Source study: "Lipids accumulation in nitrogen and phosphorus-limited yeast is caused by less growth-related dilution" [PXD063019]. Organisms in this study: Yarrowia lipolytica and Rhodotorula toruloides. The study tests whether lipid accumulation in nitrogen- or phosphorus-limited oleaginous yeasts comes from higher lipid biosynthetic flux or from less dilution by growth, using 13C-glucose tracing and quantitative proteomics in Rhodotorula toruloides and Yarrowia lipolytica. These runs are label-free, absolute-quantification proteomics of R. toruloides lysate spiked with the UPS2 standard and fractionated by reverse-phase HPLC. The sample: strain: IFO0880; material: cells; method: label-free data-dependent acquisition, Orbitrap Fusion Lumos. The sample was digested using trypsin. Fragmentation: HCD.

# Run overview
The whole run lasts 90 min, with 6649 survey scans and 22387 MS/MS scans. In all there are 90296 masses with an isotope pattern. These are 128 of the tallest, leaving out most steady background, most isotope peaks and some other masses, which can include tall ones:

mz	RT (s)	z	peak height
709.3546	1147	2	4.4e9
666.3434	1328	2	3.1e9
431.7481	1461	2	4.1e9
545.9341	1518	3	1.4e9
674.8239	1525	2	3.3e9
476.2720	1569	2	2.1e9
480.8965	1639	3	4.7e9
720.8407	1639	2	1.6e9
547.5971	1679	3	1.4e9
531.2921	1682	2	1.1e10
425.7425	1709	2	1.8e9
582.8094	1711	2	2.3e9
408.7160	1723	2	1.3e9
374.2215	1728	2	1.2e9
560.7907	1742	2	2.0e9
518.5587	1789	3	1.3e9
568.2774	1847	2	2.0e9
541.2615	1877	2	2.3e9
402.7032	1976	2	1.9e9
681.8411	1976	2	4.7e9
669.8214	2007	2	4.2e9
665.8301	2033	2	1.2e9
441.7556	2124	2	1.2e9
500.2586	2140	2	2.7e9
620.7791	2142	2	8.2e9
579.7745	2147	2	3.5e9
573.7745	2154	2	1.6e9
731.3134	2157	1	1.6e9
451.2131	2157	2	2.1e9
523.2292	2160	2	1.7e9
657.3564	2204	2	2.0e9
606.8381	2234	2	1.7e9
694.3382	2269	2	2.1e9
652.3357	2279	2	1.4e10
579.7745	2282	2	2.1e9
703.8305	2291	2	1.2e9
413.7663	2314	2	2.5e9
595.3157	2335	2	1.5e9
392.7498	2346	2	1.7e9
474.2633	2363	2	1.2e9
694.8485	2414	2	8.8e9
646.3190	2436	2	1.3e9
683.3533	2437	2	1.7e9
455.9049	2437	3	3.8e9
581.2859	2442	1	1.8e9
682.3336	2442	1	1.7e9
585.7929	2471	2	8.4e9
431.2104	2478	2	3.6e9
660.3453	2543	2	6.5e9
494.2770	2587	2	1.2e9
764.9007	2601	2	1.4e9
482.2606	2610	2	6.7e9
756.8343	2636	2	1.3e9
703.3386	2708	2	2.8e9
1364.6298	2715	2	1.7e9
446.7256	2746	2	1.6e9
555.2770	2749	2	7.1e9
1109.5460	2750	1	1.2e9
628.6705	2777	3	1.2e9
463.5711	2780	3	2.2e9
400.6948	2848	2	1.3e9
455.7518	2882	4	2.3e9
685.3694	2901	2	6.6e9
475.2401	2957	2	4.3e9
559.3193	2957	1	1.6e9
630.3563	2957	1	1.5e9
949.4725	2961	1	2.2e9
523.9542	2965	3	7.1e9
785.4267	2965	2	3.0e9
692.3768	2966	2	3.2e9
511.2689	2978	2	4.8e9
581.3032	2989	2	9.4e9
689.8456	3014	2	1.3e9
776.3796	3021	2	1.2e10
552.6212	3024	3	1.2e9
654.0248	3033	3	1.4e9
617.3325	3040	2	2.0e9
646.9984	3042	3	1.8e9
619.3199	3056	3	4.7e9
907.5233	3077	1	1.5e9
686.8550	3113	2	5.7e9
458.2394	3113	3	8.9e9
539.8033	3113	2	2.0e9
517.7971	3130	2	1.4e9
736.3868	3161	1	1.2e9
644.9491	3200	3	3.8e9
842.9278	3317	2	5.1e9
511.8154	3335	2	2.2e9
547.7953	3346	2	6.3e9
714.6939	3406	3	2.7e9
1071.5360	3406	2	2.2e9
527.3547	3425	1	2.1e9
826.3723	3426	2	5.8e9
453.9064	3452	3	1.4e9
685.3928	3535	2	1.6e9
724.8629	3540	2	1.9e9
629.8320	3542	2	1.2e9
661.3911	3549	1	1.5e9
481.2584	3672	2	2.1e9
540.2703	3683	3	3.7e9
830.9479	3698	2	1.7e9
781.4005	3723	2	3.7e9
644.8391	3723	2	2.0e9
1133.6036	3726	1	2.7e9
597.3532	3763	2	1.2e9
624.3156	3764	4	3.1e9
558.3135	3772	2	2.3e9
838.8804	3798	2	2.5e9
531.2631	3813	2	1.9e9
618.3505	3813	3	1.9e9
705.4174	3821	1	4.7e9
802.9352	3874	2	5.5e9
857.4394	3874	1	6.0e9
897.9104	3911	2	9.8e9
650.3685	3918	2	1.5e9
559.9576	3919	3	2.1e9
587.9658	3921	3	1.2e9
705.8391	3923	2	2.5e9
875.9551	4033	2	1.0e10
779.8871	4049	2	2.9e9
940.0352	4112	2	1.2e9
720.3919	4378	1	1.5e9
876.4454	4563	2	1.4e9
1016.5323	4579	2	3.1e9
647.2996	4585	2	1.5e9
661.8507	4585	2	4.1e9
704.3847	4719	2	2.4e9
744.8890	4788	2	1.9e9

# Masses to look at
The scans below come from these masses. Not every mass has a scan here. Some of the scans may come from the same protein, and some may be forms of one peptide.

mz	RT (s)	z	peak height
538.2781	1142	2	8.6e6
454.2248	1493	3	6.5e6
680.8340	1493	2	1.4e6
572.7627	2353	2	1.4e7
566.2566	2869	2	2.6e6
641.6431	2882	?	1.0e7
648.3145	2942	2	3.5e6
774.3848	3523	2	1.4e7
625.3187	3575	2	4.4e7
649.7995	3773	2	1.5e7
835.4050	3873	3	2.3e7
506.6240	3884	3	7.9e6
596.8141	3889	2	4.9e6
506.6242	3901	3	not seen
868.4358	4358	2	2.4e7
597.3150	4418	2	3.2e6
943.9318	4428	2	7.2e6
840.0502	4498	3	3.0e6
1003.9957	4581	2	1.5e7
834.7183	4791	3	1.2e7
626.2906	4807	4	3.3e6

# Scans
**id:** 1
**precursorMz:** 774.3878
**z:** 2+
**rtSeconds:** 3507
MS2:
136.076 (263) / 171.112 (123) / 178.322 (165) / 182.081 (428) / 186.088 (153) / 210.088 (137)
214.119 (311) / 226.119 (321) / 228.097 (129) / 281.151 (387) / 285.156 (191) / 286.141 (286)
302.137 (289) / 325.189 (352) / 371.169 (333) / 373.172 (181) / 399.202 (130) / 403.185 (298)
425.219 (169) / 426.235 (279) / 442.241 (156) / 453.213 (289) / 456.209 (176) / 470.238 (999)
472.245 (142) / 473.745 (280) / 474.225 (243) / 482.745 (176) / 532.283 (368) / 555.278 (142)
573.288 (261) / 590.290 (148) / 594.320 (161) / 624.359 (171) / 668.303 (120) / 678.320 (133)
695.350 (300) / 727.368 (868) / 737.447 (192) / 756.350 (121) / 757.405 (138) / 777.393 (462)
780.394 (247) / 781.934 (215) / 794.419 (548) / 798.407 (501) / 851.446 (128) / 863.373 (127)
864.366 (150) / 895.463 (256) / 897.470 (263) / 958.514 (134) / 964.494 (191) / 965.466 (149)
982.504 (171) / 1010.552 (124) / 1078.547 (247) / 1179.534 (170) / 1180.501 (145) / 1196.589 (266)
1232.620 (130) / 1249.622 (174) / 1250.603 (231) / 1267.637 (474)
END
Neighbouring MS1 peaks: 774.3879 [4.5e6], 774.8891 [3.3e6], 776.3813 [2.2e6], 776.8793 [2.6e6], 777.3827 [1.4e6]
Matched peaks:
470.238 b5
794.419 b8
1267.637 b13
777.393 b8-NH3
182.081 y1
281.151 y2
325.189 int PQV
371.169 int NANA
226.119 int PQ
214.119 b2
695.350 b7
403.185 int TSVD
302.137 int SVD
453.213 b5-NH3
286.141 int VDA
426.235 int PQVT
1196.589 b12
136.076 imm. Y
895.463 b9
1078.547 y10
1250.603 b13-NH3
964.494 b10-H2O
285.156 b3
373.172 int SVDA
1249.622 b13-H2O
982.504 b10
442.241 a5
186.088 int NA
965.466 b10-NH3
678.320 b7-NH3
399.202 b4
171.112 int AV
Peptide candidates:
  VNANAPQVTSVDAVY | 99%
From: Phosphoribosylformylglycinamidine synthase (FGENESH: predicted gene_6.483, A0A0K3CGM3)

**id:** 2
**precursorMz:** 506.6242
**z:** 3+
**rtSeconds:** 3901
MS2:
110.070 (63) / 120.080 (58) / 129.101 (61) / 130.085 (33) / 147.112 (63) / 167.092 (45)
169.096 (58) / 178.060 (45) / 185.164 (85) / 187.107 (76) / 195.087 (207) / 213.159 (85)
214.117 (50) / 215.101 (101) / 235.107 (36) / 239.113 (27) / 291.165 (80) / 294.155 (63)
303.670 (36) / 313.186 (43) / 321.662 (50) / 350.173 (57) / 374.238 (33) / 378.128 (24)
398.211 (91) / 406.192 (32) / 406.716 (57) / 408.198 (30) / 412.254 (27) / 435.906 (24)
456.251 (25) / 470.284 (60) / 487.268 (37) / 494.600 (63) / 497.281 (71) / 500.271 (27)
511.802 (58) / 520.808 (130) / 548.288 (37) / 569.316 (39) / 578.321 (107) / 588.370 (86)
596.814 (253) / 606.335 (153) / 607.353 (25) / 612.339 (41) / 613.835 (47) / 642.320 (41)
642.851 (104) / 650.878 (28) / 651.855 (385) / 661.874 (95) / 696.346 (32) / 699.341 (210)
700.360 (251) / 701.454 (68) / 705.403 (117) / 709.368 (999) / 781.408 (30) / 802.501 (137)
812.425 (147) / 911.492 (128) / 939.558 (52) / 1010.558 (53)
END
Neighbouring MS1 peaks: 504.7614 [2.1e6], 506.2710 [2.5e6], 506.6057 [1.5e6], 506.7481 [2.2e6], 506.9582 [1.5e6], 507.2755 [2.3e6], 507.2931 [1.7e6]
Matched peaks:
596.814 y11^2+
398.211 y11^3+
213.159 b2
185.164 a2
497.281 y4
110.070 imm. H
120.080 imm. F
548.288 y10^2+
781.408 y6
435.906 y12^3+
Peptide candidates:
  LVLPGASVFHPPQR | 90%
From: Phosphoribosylformylglycinamidine synthase (FGENESH: predicted gene_6.483, A0A0K3CGM3)

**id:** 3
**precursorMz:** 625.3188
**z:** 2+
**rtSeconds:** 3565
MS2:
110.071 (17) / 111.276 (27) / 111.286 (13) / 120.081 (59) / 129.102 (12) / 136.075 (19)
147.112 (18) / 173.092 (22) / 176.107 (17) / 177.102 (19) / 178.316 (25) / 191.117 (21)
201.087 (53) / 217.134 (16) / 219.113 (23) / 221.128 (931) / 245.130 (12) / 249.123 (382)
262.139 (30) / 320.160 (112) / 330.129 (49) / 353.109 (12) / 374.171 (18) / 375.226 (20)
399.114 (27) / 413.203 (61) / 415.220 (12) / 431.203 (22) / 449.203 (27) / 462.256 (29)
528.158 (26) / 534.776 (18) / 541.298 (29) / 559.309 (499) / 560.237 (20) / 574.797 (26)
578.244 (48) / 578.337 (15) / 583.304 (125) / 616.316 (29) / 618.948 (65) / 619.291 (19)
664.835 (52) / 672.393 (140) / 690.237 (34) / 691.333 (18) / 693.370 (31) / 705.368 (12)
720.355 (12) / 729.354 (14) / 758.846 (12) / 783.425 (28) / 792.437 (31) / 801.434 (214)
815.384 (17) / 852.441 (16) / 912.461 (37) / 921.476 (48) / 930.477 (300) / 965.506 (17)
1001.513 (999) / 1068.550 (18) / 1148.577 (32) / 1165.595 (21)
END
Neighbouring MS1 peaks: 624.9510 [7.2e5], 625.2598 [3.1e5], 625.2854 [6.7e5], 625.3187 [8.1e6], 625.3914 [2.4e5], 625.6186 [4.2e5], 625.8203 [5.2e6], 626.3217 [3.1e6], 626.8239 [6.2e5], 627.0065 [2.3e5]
Matched peaks:
1001.513 y9
221.128 a2
559.309 y5
249.123 b2
930.477 y8
801.434 y7
672.393 y6
320.160 b3
413.203 int PSLD
120.081 imm. F
201.087 int AE
330.129 int AEE
578.244 b5
912.461 y8-H2O
1148.577 y10
262.139 y2
616.316 precursor-H2O^2+
462.256 y4
541.298 y5-H2O
783.425 y7-H2O
449.203 b4
574.797 y10^2+
219.113 int FA
173.092 int AE-CO
191.117 int FA-CO
560.237 b5-H2O
375.226 y3
147.112 y1
691.333 b6
129.102 y1-H2O
Peptide candidates:
  TFAEEIPSLDK | 99%
From: Phosphoribosylformylglycinamidine synthase (FGENESH: predicted gene_6.483, A0A0K3CGM3)

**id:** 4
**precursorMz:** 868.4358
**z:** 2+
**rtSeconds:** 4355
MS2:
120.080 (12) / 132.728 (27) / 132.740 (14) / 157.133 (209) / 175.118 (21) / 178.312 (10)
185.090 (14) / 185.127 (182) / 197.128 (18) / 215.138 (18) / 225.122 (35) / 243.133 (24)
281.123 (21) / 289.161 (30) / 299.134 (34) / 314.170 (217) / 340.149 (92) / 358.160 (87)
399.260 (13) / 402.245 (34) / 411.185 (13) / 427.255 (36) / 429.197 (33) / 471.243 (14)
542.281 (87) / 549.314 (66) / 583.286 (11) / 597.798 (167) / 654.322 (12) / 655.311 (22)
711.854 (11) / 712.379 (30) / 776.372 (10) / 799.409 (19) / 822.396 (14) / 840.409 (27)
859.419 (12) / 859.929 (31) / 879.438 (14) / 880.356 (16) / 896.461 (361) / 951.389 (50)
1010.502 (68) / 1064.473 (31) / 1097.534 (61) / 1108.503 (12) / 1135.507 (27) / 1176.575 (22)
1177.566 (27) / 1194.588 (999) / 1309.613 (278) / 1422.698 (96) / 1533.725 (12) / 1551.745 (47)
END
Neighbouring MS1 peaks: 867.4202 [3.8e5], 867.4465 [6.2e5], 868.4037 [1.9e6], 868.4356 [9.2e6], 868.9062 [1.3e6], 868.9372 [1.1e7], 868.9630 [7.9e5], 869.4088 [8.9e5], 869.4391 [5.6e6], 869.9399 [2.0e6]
Matched peaks:
1194.588 y10
896.461 y7
1309.613 y11
314.170 b3
157.133 a2
185.127 b2
597.798 y10^2+
1422.698 y12
340.149 int ELD-H2O
358.160 int ELD
542.281 b5
1010.502 y8
549.314 y4
1097.534 y9
1551.745 y13
427.255 b4
225.122 int IE-H2O
402.245 y3
299.134 int PSN
859.929 precursor-NH3^2+
289.161 y2
712.379 y5
1177.566 y10-NH3
840.409 b8
243.133 int IE
1176.575 y10-H2O
655.311 y11^2+
281.123 int PSN-H2O
175.118 y1
799.409 y6
215.138 int IE-CO
185.090 int PS
879.438 y7-NH3
471.243 int IELD
822.396 b8-H2O
399.260 a4
1533.725 y13-H2O
120.080 imm. F
711.854 y12^2+
776.372 y13^2+
Peptide candidates:
  AIELDPSNPSYFLNR | 99%
From: BY PROTMAP: gi|472580993|gb|EMS18754.1| DnaJ family protein [Rhodosporidium toruloides NP11] gi|647402719|emb|CDR48934.1| RHTO0S21e01970g1_1 [Rhodosporidium toruloides] (FGENESH: predicted gene_9.33, A0A0K3CNS8)

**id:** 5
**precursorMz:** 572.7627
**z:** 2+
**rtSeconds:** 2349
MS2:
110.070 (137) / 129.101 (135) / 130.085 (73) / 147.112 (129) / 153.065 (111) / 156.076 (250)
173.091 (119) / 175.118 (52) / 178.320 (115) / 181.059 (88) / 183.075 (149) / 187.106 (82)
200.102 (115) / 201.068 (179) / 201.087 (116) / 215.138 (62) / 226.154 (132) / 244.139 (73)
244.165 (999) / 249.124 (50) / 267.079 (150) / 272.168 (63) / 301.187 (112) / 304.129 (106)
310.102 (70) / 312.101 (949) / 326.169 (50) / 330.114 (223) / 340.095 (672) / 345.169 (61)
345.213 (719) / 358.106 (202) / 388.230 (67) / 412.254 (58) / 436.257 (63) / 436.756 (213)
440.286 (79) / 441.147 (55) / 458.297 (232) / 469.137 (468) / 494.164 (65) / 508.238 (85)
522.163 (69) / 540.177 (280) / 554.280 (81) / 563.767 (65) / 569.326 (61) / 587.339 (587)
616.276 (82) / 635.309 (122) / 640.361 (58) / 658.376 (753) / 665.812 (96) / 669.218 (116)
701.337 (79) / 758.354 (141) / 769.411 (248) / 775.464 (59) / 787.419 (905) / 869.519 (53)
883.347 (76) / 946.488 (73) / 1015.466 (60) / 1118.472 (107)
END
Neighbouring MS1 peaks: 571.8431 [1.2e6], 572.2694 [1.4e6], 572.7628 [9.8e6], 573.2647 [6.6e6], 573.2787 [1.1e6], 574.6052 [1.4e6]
Matched peaks:
244.165 y2
787.419 y7
658.376 y6
345.213 y3
340.095 b2-H2O
587.339 y5
469.137 b3-H2O
540.177 b4-H2O
769.411 y7-H2O
458.297 y4
330.114 a2
358.106 b2
183.075 int EA-H2O
129.101 y1-H2O
226.154 y2-H2O
147.112 y1
173.091 int EA-CO
669.218 b5-H2O
201.087 int EA
508.238 y8^2+
440.286 y4-H2O
883.347 b7-H2O
130.085 y1-NH3
215.138 int IT
569.326 y5-H2O
1015.466 y8
640.361 y6-H2O
Peptide candidates:
  EC(+125.05)EAEITPK | 99%
From: BY PROTMAP: gi|472580993|gb|EMS18754.1| DnaJ family protein [Rhodosporidium toruloides NP11] gi|647402719|emb|CDR48934.1| RHTO0S21e01970g1_1 [Rhodosporidium toruloides] (FGENESH: predicted gene_9.33, A0A0K3CNS8)

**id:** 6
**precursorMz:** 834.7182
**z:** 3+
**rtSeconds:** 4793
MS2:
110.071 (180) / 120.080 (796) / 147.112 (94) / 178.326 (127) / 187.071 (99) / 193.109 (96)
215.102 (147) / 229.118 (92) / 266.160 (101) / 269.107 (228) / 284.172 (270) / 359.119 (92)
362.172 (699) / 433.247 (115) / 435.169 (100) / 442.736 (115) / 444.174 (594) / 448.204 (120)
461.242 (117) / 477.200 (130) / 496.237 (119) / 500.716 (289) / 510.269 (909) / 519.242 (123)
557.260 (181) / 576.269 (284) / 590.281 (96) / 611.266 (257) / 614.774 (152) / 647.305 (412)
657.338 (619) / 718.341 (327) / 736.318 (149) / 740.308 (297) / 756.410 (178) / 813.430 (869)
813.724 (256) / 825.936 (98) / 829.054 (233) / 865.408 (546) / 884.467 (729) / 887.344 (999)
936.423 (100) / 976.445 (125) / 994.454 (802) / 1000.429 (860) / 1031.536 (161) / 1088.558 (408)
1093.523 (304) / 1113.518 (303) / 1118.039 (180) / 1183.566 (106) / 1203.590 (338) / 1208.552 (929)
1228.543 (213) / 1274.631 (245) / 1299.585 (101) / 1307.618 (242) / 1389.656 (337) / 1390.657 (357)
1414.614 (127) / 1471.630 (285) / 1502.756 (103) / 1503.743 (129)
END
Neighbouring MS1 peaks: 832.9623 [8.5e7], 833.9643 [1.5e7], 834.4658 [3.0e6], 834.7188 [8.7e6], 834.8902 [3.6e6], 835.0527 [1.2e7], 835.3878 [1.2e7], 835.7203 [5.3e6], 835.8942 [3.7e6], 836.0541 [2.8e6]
Matched peaks:
887.344 b7
510.269 y4
813.430 y7
1000.429 b8
120.080 imm. F
884.467 y8
657.338 y5
444.174 b7^2+
1088.558 y10
1390.657 y13 M+1
1203.590 y11
1389.656 y13
1113.518 b9
740.308 b6
500.716 b8^2+
1471.630 b13
284.172 y2
611.266 b5
1274.631 y12
829.054 precursor-NH3^3+
269.107 b2
1228.543 b10
557.260 b9^2+
110.071 imm. H
756.410 y6
1031.536 y9
614.774 b10^2+
736.318 b13^2+
1414.614 b12
496.237 b4
442.736 y8^2+
1502.756 y14
266.160 y2-H2O
1299.585 b11
435.169 b7-H2O^2+
187.071 int DA
147.112 y1
229.118 int LD
359.119 int DADG
Peptide candidates:
  HMNLDEM(+15.99)ILDADGFAGVFPEHK | 99%
From: Plasma membrane ATPase (FGENESH: predicted gene_4.96, A0A0K3C9M6)
Probably co-isolated: VDFVDVEFAGAADADK/2 at m/z 834.89, with b2 215.102, b3 362.172, y4 448.204, b4 461.242, y5 519.242, b5 576.269, y6 590.281, y7 647.305, y8 718.341, y9 865.408, y10 994.454, y11 1093.523, y12 1208.552, y13 1307.618

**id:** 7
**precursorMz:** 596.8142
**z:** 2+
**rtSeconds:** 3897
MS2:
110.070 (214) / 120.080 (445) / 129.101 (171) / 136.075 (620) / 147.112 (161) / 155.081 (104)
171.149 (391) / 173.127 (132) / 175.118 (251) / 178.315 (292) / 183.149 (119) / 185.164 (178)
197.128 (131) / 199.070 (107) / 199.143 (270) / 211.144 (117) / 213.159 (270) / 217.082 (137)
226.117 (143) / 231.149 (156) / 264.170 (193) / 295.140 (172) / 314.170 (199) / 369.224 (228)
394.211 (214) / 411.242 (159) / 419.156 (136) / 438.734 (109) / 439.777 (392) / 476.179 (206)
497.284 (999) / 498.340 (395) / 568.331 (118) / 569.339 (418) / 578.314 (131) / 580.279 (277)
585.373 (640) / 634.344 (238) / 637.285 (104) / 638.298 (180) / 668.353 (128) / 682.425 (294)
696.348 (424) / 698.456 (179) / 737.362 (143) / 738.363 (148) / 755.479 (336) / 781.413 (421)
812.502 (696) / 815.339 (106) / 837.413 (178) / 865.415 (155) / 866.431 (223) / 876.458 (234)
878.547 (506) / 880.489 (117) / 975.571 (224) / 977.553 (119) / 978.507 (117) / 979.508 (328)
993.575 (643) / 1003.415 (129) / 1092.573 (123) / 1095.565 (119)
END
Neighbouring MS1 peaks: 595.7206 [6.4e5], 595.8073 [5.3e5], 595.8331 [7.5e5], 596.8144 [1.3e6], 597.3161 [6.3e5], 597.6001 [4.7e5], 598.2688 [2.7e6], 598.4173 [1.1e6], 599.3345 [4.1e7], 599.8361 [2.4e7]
Matched peaks:
497.284 y4
120.080 imm. F
696.348 b7
781.413 y6
175.118 y1
634.344 y5
394.211 b5-H2O
110.070 imm. H
295.140 b4-H2O
226.117 b3
668.353 a7
1095.565 y10
880.489 y7
155.081 b2
Peptide candidates:
  PGASVFHPPQR | 99%
From: Phosphoribosylformylglycinamidine synthase (FGENESH: predicted gene_6.483, A0A0K3CGM3)

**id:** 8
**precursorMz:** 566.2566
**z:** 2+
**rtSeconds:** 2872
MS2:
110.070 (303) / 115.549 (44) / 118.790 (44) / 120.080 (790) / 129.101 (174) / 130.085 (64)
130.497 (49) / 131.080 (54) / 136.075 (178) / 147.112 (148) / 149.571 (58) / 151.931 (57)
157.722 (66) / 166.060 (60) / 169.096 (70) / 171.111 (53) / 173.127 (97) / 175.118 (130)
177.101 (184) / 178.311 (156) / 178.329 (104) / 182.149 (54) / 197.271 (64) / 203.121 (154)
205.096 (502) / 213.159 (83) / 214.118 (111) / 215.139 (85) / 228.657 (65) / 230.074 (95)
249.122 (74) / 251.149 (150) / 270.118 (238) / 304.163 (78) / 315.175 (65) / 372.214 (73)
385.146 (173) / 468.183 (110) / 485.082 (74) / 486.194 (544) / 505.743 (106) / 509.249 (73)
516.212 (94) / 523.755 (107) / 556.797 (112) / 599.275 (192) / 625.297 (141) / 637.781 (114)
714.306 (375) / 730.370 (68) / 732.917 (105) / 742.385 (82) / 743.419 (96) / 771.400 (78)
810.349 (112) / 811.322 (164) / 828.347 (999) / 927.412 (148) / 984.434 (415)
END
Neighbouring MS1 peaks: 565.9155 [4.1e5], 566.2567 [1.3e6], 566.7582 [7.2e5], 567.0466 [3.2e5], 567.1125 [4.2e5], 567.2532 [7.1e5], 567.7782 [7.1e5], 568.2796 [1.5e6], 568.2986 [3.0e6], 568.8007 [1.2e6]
Matched peaks:
828.347 y7
120.080 imm. F
486.194 y4
205.096 b2
984.434 y9
714.306 y6
110.070 imm. H
270.118 y2
599.275 y5
177.101 a2
385.146 y3
811.322 y7-NH3
927.412 y8
214.118 int VN
468.183 y4-H2O
230.074 int ND
516.212 b5-NH3
215.139 int IT
304.163 b3
Peptide candidates:
  FGVNDITDHN | 99%
From: Plasma membrane ATPase (FGENESH: predicted gene_4.96, A0A0K3C9M6)

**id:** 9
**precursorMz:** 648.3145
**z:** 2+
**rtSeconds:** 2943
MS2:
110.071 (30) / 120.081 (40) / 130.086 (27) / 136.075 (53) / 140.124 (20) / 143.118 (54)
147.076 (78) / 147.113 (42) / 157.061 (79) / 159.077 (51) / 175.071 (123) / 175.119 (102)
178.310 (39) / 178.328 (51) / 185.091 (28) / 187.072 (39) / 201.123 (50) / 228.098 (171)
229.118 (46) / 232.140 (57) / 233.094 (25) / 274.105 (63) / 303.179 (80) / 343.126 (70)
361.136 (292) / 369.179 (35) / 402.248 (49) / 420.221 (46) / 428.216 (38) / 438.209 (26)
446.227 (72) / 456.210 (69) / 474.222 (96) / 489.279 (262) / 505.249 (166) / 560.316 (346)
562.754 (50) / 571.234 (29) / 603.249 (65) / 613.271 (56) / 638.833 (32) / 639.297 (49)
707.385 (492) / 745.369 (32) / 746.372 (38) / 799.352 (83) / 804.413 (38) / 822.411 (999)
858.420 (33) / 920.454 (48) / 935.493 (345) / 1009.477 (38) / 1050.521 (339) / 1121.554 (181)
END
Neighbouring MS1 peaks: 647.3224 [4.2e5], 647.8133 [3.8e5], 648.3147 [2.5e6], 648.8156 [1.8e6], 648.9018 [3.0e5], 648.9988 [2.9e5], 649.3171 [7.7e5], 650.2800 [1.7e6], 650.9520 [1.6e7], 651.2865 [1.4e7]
Matched peaks:
822.411 y7
707.385 y6
560.316 y5
935.493 y8
1050.521 y9
361.136 b4
489.279 y4
1121.554 y10
228.098 b3-H2O
175.071 b2
175.119 y1
474.222 b5
303.179 y2
157.061 b2-H2O
147.076 a2
446.227 a5
343.126 b4-H2O
456.210 b5-H2O
274.105 int SAD
159.077 int SA
201.123 int DL-CO
402.248 y3
229.118 int DL
120.081 imm. F
187.072 int AD
571.234 b6-H2O
Peptide candidates:
  SSADLDFASVQR | 99%
From: Phosphoribosylformylglycinamidine synthase (FGENESH: predicted gene_6.483, A0A0K3CGM3)

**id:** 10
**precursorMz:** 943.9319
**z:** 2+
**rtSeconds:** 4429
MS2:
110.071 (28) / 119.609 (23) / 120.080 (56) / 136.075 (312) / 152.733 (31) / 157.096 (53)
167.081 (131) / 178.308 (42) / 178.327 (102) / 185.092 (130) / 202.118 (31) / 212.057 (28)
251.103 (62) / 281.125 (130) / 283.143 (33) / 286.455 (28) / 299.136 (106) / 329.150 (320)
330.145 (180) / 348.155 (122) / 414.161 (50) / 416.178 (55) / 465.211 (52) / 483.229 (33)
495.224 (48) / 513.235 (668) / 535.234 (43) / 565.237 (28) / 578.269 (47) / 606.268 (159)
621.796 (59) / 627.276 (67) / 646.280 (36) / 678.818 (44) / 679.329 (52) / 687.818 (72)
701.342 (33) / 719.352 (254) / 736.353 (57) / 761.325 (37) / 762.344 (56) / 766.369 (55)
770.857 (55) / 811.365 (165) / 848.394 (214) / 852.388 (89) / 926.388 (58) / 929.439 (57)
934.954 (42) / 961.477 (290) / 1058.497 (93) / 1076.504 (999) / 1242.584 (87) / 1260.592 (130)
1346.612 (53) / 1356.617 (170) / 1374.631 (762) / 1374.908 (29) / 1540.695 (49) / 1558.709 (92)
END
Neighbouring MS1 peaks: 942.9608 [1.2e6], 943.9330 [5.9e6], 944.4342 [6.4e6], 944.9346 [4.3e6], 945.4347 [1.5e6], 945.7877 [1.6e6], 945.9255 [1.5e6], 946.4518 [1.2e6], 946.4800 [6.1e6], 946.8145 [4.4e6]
Matched peaks:
1076.504 b9
1374.631 b12
513.235 y4
329.150 y2
136.075 imm. Y
961.477 b8
719.352 b6
848.394 b7
330.145 int PSY-H2O
1356.617 b12-H2O
811.365 y7
606.268 b5
167.081 int PS-H2O
185.092 int PS
1260.592 b11
281.125 int PSN-H2O
348.155 int PSY
299.136 int PSN
1058.497 b9-H2O
1558.709 b14
852.388 b15-H2O^2+
1242.584 b11-H2O
687.818 b12^2+
627.276 y5
251.103 int YS
621.796 b11-H2O^2+
926.388 y8
736.353 b13^2+
120.080 imm. F
416.178 y3
770.857 b14-H2O^2+
157.096 int PS-CO
414.161 int DPSN
1540.695 b14-H2O
495.224 y4-H2O
578.269 b10-H2O^2+
678.818 b12-H2O^2+
535.234 b4
646.280 int PSNPSY
701.342 b6-H2O
283.143 a2
110.071 imm. H
Peptide candidates:
  FYSHAIELDPSNPSYF | 99%
From: BY PROTMAP: gi|472580993|gb|EMS18754.1| DnaJ family protein [Rhodosporidium toruloides NP11] gi|647402719|emb|CDR48934.1| RHTO0S21e01970g1_1 [Rhodosporidium toruloides] (FGENESH: predicted gene_9.33, A0A0K3CNS8)

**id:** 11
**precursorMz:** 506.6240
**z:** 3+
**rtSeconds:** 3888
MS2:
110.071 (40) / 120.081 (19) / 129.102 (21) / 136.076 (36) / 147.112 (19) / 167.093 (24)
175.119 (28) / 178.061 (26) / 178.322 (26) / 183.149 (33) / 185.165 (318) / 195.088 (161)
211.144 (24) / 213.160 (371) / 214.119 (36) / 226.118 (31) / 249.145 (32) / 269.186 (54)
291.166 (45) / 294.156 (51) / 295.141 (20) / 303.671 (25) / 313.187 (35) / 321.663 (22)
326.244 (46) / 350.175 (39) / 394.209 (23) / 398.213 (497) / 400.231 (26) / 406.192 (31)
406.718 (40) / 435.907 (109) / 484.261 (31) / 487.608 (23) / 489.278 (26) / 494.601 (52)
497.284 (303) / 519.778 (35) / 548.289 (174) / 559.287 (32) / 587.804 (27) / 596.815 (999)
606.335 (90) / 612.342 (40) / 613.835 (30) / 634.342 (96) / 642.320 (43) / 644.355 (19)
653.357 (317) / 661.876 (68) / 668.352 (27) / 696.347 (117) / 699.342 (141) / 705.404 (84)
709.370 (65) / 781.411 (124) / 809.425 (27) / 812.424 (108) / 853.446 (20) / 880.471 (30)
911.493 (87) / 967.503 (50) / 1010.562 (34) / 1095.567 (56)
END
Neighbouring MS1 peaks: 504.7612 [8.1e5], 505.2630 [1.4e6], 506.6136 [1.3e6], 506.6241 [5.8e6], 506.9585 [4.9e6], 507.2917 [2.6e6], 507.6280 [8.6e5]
The same precursor as scan 2 and at about the same time. Recurring here: scan 2's b2, y4, y6, y10^2+, y11^2+, y11^3+ and y12^3+.
Matched peaks:
596.815 y11^2+
398.213 y11^3+
213.160 b2
185.165 a2
653.357 y12^2+
497.284 y4
548.289 y10^2+
781.411 y6
435.907 y12^3+
634.342 y5
1095.567 y10
967.503 y8
326.244 b3
110.071 imm. H
519.778 y9^2+
183.149 int LP-CO
559.287 int PGASVF
249.145 y4^2+
484.261 y8^2+
226.118 int PQ
880.471 y7
175.119 y1
587.804 y11-H2O^2+
400.231 y3
211.144 int LP
120.081 imm. F
644.355 y12-H2O^2+
Peptide candidates:
  LVLPGASVFHPPQR | 99%
From: Phosphoribosylformylglycinamidine synthase (FGENESH: predicted gene_6.483, A0A0K3CGM3)
Probably co-isolated: GHVNVVVIGHVDSGK/3 at m/z 506.28, with y1 147.112, b2 195.088, y3 291.166, b3 294.156, y4 406.192, b6 606.335, y6 642.320, y7 699.342, b7 705.404, y8 812.424, y9 911.493, y10 1010.562

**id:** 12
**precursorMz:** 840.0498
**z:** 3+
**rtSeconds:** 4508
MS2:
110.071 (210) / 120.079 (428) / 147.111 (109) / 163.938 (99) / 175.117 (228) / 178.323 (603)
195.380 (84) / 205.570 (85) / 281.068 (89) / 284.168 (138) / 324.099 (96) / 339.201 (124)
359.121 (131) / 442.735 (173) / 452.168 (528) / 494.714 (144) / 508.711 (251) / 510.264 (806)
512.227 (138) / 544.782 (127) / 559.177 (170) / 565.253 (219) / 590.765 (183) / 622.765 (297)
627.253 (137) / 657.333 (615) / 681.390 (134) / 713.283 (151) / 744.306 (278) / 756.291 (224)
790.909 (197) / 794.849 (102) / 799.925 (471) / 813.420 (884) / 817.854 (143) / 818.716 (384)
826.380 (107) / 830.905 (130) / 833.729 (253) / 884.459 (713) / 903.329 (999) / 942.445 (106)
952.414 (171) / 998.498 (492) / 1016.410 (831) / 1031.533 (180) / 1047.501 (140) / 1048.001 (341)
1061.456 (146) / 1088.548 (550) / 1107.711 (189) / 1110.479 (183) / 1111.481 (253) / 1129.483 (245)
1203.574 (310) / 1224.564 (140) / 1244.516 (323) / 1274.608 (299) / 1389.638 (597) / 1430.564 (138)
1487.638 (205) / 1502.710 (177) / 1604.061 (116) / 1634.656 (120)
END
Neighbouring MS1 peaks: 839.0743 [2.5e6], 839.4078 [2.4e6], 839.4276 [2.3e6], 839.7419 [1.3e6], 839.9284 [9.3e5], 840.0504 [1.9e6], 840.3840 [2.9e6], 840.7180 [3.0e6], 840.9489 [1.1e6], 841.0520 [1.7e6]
Against scan 6, the neutral mass is about 15.99 Da heavier. Shared peaks include that scan's y7, y8, y8^2+, y9, y10, y11, y12 and y13. Shifted by that mass, divided by the ion's charge: that scan's b4 to 512.227, b5 to 627.253, b6 to 756.291, b7 to 903.329, b7^2+ to 452.168.
Matched peaks:
903.329 b7
813.420 y7
1016.410 b8
510.264 y4
884.459 y8
657.333 y5
1389.638 y13
1088.548 y10
452.168 b7^2+
120.079 imm. F
818.716 precursor-CH4SO^3+
1244.516 b10
1203.574 y11
1274.608 y12
622.765 b10^2+
744.306 b13^2+
1111.481 b9-H2O
508.711 b8^2+
1129.483 b9
756.291 b6
565.253 b9^2+
110.071 imm. H
1031.533 y9
1502.710 y14
442.735 y8^2+
952.414 b8-CH4SO
512.227 b4
284.168 y2
1430.564 b12
627.253 b5
359.121 int DADG
544.782 y10^2+
1634.656 b14
147.111 y1
Peptide candidates:
  HM(+15.99)NLDEM(+15.99)ILDADGFAGVFPEHK | 99%
From: Plasma membrane ATPase (FGENESH: predicted gene_4.96, A0A0K3C9M6)

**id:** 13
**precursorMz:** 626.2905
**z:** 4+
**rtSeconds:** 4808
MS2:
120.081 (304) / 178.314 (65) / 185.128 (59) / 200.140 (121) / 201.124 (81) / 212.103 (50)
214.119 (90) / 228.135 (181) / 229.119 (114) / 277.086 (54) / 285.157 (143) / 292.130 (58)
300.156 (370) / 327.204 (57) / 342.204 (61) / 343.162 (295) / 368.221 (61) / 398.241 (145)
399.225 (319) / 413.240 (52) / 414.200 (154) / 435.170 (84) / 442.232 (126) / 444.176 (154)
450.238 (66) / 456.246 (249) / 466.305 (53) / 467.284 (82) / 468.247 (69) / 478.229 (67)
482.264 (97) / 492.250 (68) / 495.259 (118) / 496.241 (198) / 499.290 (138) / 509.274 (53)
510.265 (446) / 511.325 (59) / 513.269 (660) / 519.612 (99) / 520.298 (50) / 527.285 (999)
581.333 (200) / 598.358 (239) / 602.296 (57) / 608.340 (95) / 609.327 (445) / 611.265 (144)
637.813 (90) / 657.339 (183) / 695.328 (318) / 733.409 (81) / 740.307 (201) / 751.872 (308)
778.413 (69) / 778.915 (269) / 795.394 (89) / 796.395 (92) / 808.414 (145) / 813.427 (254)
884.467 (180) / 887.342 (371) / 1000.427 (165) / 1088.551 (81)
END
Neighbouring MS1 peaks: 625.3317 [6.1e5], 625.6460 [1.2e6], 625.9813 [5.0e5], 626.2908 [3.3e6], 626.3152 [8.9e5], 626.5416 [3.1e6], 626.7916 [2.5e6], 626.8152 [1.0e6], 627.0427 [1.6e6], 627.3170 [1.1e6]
Same neutral mass as scan 6, in a different charge state and at about the same time. The peaks in common include that scan's b7, b7^2+, b8, y4, y5, y7, y8 and y10.
Matched peaks:
510.265 y4
887.342 b7
300.156 int LDA
695.328 y13^2+
751.872 y14^2+
120.081 imm. F
343.162 int NLD
813.427 y7
740.307 b6
496.241 b4
657.339 y5
228.135 int AGV
884.467 y8
1000.427 b8
444.176 b7^2+
808.414 y15^2+
611.265 b5
637.813 y12^2+
435.170 b7-H2O^2+
1088.551 y10
478.229 b4-H2O
342.204 int ILD
602.296 y11^2+
413.240 int ILDA
Peptide candidates:
  HMNLDEM(+15.99)ILDADGFAGVFPEHK | 99%
From: Plasma membrane ATPase (FGENESH: predicted gene_4.96, A0A0K3C9M6)

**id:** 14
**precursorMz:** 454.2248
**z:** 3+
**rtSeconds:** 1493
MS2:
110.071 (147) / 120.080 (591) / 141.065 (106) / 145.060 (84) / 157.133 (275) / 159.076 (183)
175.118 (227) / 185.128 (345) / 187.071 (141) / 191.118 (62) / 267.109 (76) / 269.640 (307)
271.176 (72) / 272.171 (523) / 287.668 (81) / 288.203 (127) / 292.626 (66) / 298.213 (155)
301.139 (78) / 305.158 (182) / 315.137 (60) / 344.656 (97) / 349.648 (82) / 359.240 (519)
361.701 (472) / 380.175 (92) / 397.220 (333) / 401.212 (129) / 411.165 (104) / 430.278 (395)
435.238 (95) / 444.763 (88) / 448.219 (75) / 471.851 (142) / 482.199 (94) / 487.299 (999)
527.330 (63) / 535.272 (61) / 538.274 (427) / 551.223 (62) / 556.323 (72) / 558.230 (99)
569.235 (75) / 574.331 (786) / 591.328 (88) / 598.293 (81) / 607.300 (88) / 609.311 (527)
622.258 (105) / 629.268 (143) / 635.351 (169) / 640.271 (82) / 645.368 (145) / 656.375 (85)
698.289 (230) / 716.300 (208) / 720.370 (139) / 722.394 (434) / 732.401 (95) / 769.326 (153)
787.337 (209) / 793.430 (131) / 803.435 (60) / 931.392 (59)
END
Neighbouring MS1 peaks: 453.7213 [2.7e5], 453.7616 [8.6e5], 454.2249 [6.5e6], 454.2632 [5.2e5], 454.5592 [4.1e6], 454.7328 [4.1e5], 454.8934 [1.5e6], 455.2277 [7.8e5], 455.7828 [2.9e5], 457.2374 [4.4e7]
Matched peaks:
487.299 y5
574.331 y6
120.080 imm. F
359.240 y3
430.278 y4
185.128 int AL
157.133 int AL-CO
698.289 b7-H2O
175.118 y1
787.337 b8
716.300 b7
159.076 int AS
769.326 b8-H2O
110.071 imm. H
645.368 y7
629.268 b6
288.203 y2
141.065 int AS-H2O
411.165 int GSHQ(+0.98)
558.230 b5
732.401 y8
607.300 y13^2+
145.060 int GS
349.648 b7-H2O^2+
598.293 y13-H2O^2+
287.668 y6^2+
267.109 int HQ(+0.98)
448.219 precursor-H2O^3+
271.176 y2-NH3
556.323 y6-H2O
535.272 y11^2+
803.435 y9
315.137 b6^2+
931.392 b10
Peptide candidates:
  FGSHQ(+0.98)ASASGAALR | 98%
From: Plasma membrane ATPase (FGENESH: predicted gene_4.96, A0A0K3C9M6)

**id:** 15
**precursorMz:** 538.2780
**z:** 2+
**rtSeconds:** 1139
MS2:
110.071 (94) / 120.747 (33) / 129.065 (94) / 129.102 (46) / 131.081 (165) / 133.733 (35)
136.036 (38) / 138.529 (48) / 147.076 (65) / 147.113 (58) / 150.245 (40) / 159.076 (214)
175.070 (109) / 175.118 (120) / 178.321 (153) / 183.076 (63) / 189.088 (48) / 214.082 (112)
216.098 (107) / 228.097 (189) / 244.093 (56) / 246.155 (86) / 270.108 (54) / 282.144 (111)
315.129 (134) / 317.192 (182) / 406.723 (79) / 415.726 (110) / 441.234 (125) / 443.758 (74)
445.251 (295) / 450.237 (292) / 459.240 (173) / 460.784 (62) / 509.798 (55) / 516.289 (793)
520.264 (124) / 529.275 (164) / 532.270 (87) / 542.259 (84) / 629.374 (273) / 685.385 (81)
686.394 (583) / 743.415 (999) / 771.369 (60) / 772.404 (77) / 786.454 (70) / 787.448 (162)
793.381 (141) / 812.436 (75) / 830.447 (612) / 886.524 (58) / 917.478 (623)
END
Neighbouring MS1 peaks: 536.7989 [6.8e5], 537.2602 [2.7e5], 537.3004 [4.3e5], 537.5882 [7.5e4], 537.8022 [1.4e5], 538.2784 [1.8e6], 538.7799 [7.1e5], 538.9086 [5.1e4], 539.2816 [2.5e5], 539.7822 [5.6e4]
Matched peaks:
743.415 y8
516.289 y5
917.478 y10
830.447 y9
686.394 y7
445.251 y4
450.237 y10-H2O^2+
629.374 y6
159.076 b2
228.097 b3-H2O
317.192 y3
459.240 y10^2+
131.081 a2
529.275 precursor-H2O^2+
315.129 b4-H2O
175.118 y1
415.726 y9^2+
175.070 int SS
246.155 y2
542.259 b7-H2O
406.723 y9-H2O^2+
812.436 y9-H2O
147.076 int SS-CO
Peptide candidates:
  ASSSGGLAQAAR | 99%
From: BY PROTMAP: gi|472585291|gb|EMS22845.1| WW/Rsp5/WWP domain containing protein [Rhodosporidium toruloides NP11] gi|647399599|emb|CDR44492.1| RHTO0S09e04896g1_1 [Rhodosporidium toruloides] (FGENESH: predicted gene_11.145, A0A0K3CLI2)

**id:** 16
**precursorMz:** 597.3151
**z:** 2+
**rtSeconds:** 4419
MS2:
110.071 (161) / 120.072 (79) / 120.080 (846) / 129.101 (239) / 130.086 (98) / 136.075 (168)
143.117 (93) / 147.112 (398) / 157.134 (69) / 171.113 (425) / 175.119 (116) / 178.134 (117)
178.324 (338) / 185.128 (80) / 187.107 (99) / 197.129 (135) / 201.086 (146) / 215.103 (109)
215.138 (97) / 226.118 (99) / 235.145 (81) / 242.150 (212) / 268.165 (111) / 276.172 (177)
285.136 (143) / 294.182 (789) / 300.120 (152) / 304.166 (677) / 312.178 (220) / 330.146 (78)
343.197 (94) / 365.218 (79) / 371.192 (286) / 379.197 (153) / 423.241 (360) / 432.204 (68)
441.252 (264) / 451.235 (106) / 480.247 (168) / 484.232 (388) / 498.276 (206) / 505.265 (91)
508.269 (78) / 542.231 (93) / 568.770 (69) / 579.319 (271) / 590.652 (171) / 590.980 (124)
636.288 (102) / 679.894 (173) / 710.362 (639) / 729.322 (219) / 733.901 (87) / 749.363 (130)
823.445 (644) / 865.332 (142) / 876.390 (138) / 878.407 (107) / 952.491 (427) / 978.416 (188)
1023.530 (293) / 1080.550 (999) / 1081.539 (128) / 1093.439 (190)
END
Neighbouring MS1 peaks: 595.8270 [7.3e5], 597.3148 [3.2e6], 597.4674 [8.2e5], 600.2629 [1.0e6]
Matched peaks:
1080.550 y10
120.080 imm. F
294.182 y2
823.445 y7
710.362 y6
952.491 y8
171.113 b2
147.112 y1
1023.530 y9
371.192 b4
579.319 y5
129.101 y1-H2O
242.150 b3
276.172 y2-H2O
480.247 y4
201.086 int AE
215.103 int VD
187.107 int VD-CO
130.086 y1-NH3
343.197 a4
143.117 a2
365.218 y3
Peptide candidates:
  IGAEIMVDAFK | 99%
From: Phosphoribosylformylglycinamidine synthase (FGENESH: predicted gene_6.483, A0A0K3CGM3)

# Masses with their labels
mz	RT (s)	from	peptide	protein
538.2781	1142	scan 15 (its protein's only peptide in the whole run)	ASSSGGLAQAAR	BY PROTMAP: gi|472585291|gb|EMS22845.1| WW/Rsp5/WWP domain containing protein [Rhodosporidium toruloides NP11] gi|647399599|emb|CDR44492.1| RHTO0S09e04896g1_1 [Rhodosporidium toruloides] (A0A0K3CLI2) (rests on one peptide)
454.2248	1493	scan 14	FGSHQ(+0.98)ASASGAALR	Plasma membrane ATPase (A0A0K3C9M6)
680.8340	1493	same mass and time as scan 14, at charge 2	FGSHQ(+0.98)ASASGAALR	Plasma membrane ATPase (A0A0K3C9M6)
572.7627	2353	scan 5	EC(+125.05)EAEITPK	BY PROTMAP: gi|472580993|gb|EMS18754.1| DnaJ family protein [Rhodosporidium toruloides NP11] gi|647402719|emb|CDR48934.1| RHTO0S21e01970g1_1 [Rhodosporidium toruloides] (A0A0K3CNS8)
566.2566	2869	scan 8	FGVNDITDHN	Plasma membrane ATPase (A0A0K3C9M6)
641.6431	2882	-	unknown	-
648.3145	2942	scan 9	SSADLDFASVQR	Phosphoribosylformylglycinamidine synthase (A0A0K3CGM3)
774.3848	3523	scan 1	VNANAPQVTSVDAVY	Phosphoribosylformylglycinamidine synthase (A0A0K3CGM3)
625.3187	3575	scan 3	TFAEEIPSLDK	Phosphoribosylformylglycinamidine synthase (A0A0K3CGM3)
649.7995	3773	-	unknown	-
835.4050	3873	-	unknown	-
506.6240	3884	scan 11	LVLPGASVFHPPQR	Phosphoribosylformylglycinamidine synthase (A0A0K3CGM3)
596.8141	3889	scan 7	PGASVFHPPQR	Phosphoribosylformylglycinamidine synthase (A0A0K3CGM3)
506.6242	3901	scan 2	LVLPGASVFHPPQR	Phosphoribosylformylglycinamidine synthase (A0A0K3CGM3)
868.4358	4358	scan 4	AIELDPSNPSYFLNR	BY PROTMAP: gi|472580993|gb|EMS18754.1| DnaJ family protein [Rhodosporidium toruloides NP11] gi|647402719|emb|CDR48934.1| RHTO0S21e01970g1_1 [Rhodosporidium toruloides] (A0A0K3CNS8)
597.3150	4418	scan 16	IGAEIMVDAFK	Phosphoribosylformylglycinamidine synthase (A0A0K3CGM3)
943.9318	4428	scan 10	FYSHAIELDPSNPSYF	BY PROTMAP: gi|472580993|gb|EMS18754.1| DnaJ family protein [Rhodosporidium toruloides NP11] gi|647402719|emb|CDR48934.1| RHTO0S21e01970g1_1 [Rhodosporidium toruloides] (A0A0K3CNS8)
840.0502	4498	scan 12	HM(+15.99)NLDEM(+15.99)ILDADGFAGVFPEHK	Plasma membrane ATPase (A0A0K3C9M6)
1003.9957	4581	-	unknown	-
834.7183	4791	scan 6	HMNLDEM(+15.99)ILDADGFAGVFPEHK	Plasma membrane ATPase (A0A0K3C9M6)
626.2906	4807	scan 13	HMNLDEM(+15.99)ILDADGFAGVFPEHK	Plasma membrane ATPase (A0A0K3C9M6)

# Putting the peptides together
- Scans 1, 2, 3, 7, 9, 11 and 16: 6 peptides of Phosphoribosylformylglycinamidine synthase (FGENESH: predicted gene_6.483, A0A0K3CGM3). These scans cover residues 2-15, 22-36, 424-434, 499-510 and 961-971 of its 1370 residues.
- Scans 4, 5 and 10: 3 peptides of BY PROTMAP: gi|472580993|gb|EMS18754.1| DnaJ family protein [Rhodosporidium toruloides NP11] gi|647402719|emb|CDR48934.1| RHTO0S21e01970g1_1 [Rhodosporidium toruloides] (FGENESH: predicted gene_9.33, A0A0K3CNS8). These scans cover residues 135-153 and 258-266 of its 611 residues.
- Scans 6, 8, 12, 13 and 14: 3 peptides of Plasma membrane ATPase (FGENESH: predicted gene_4.96, A0A0K3C9M6). These scans cover residues 626-647, 819-828 and 987-1000 of its 1001 residues.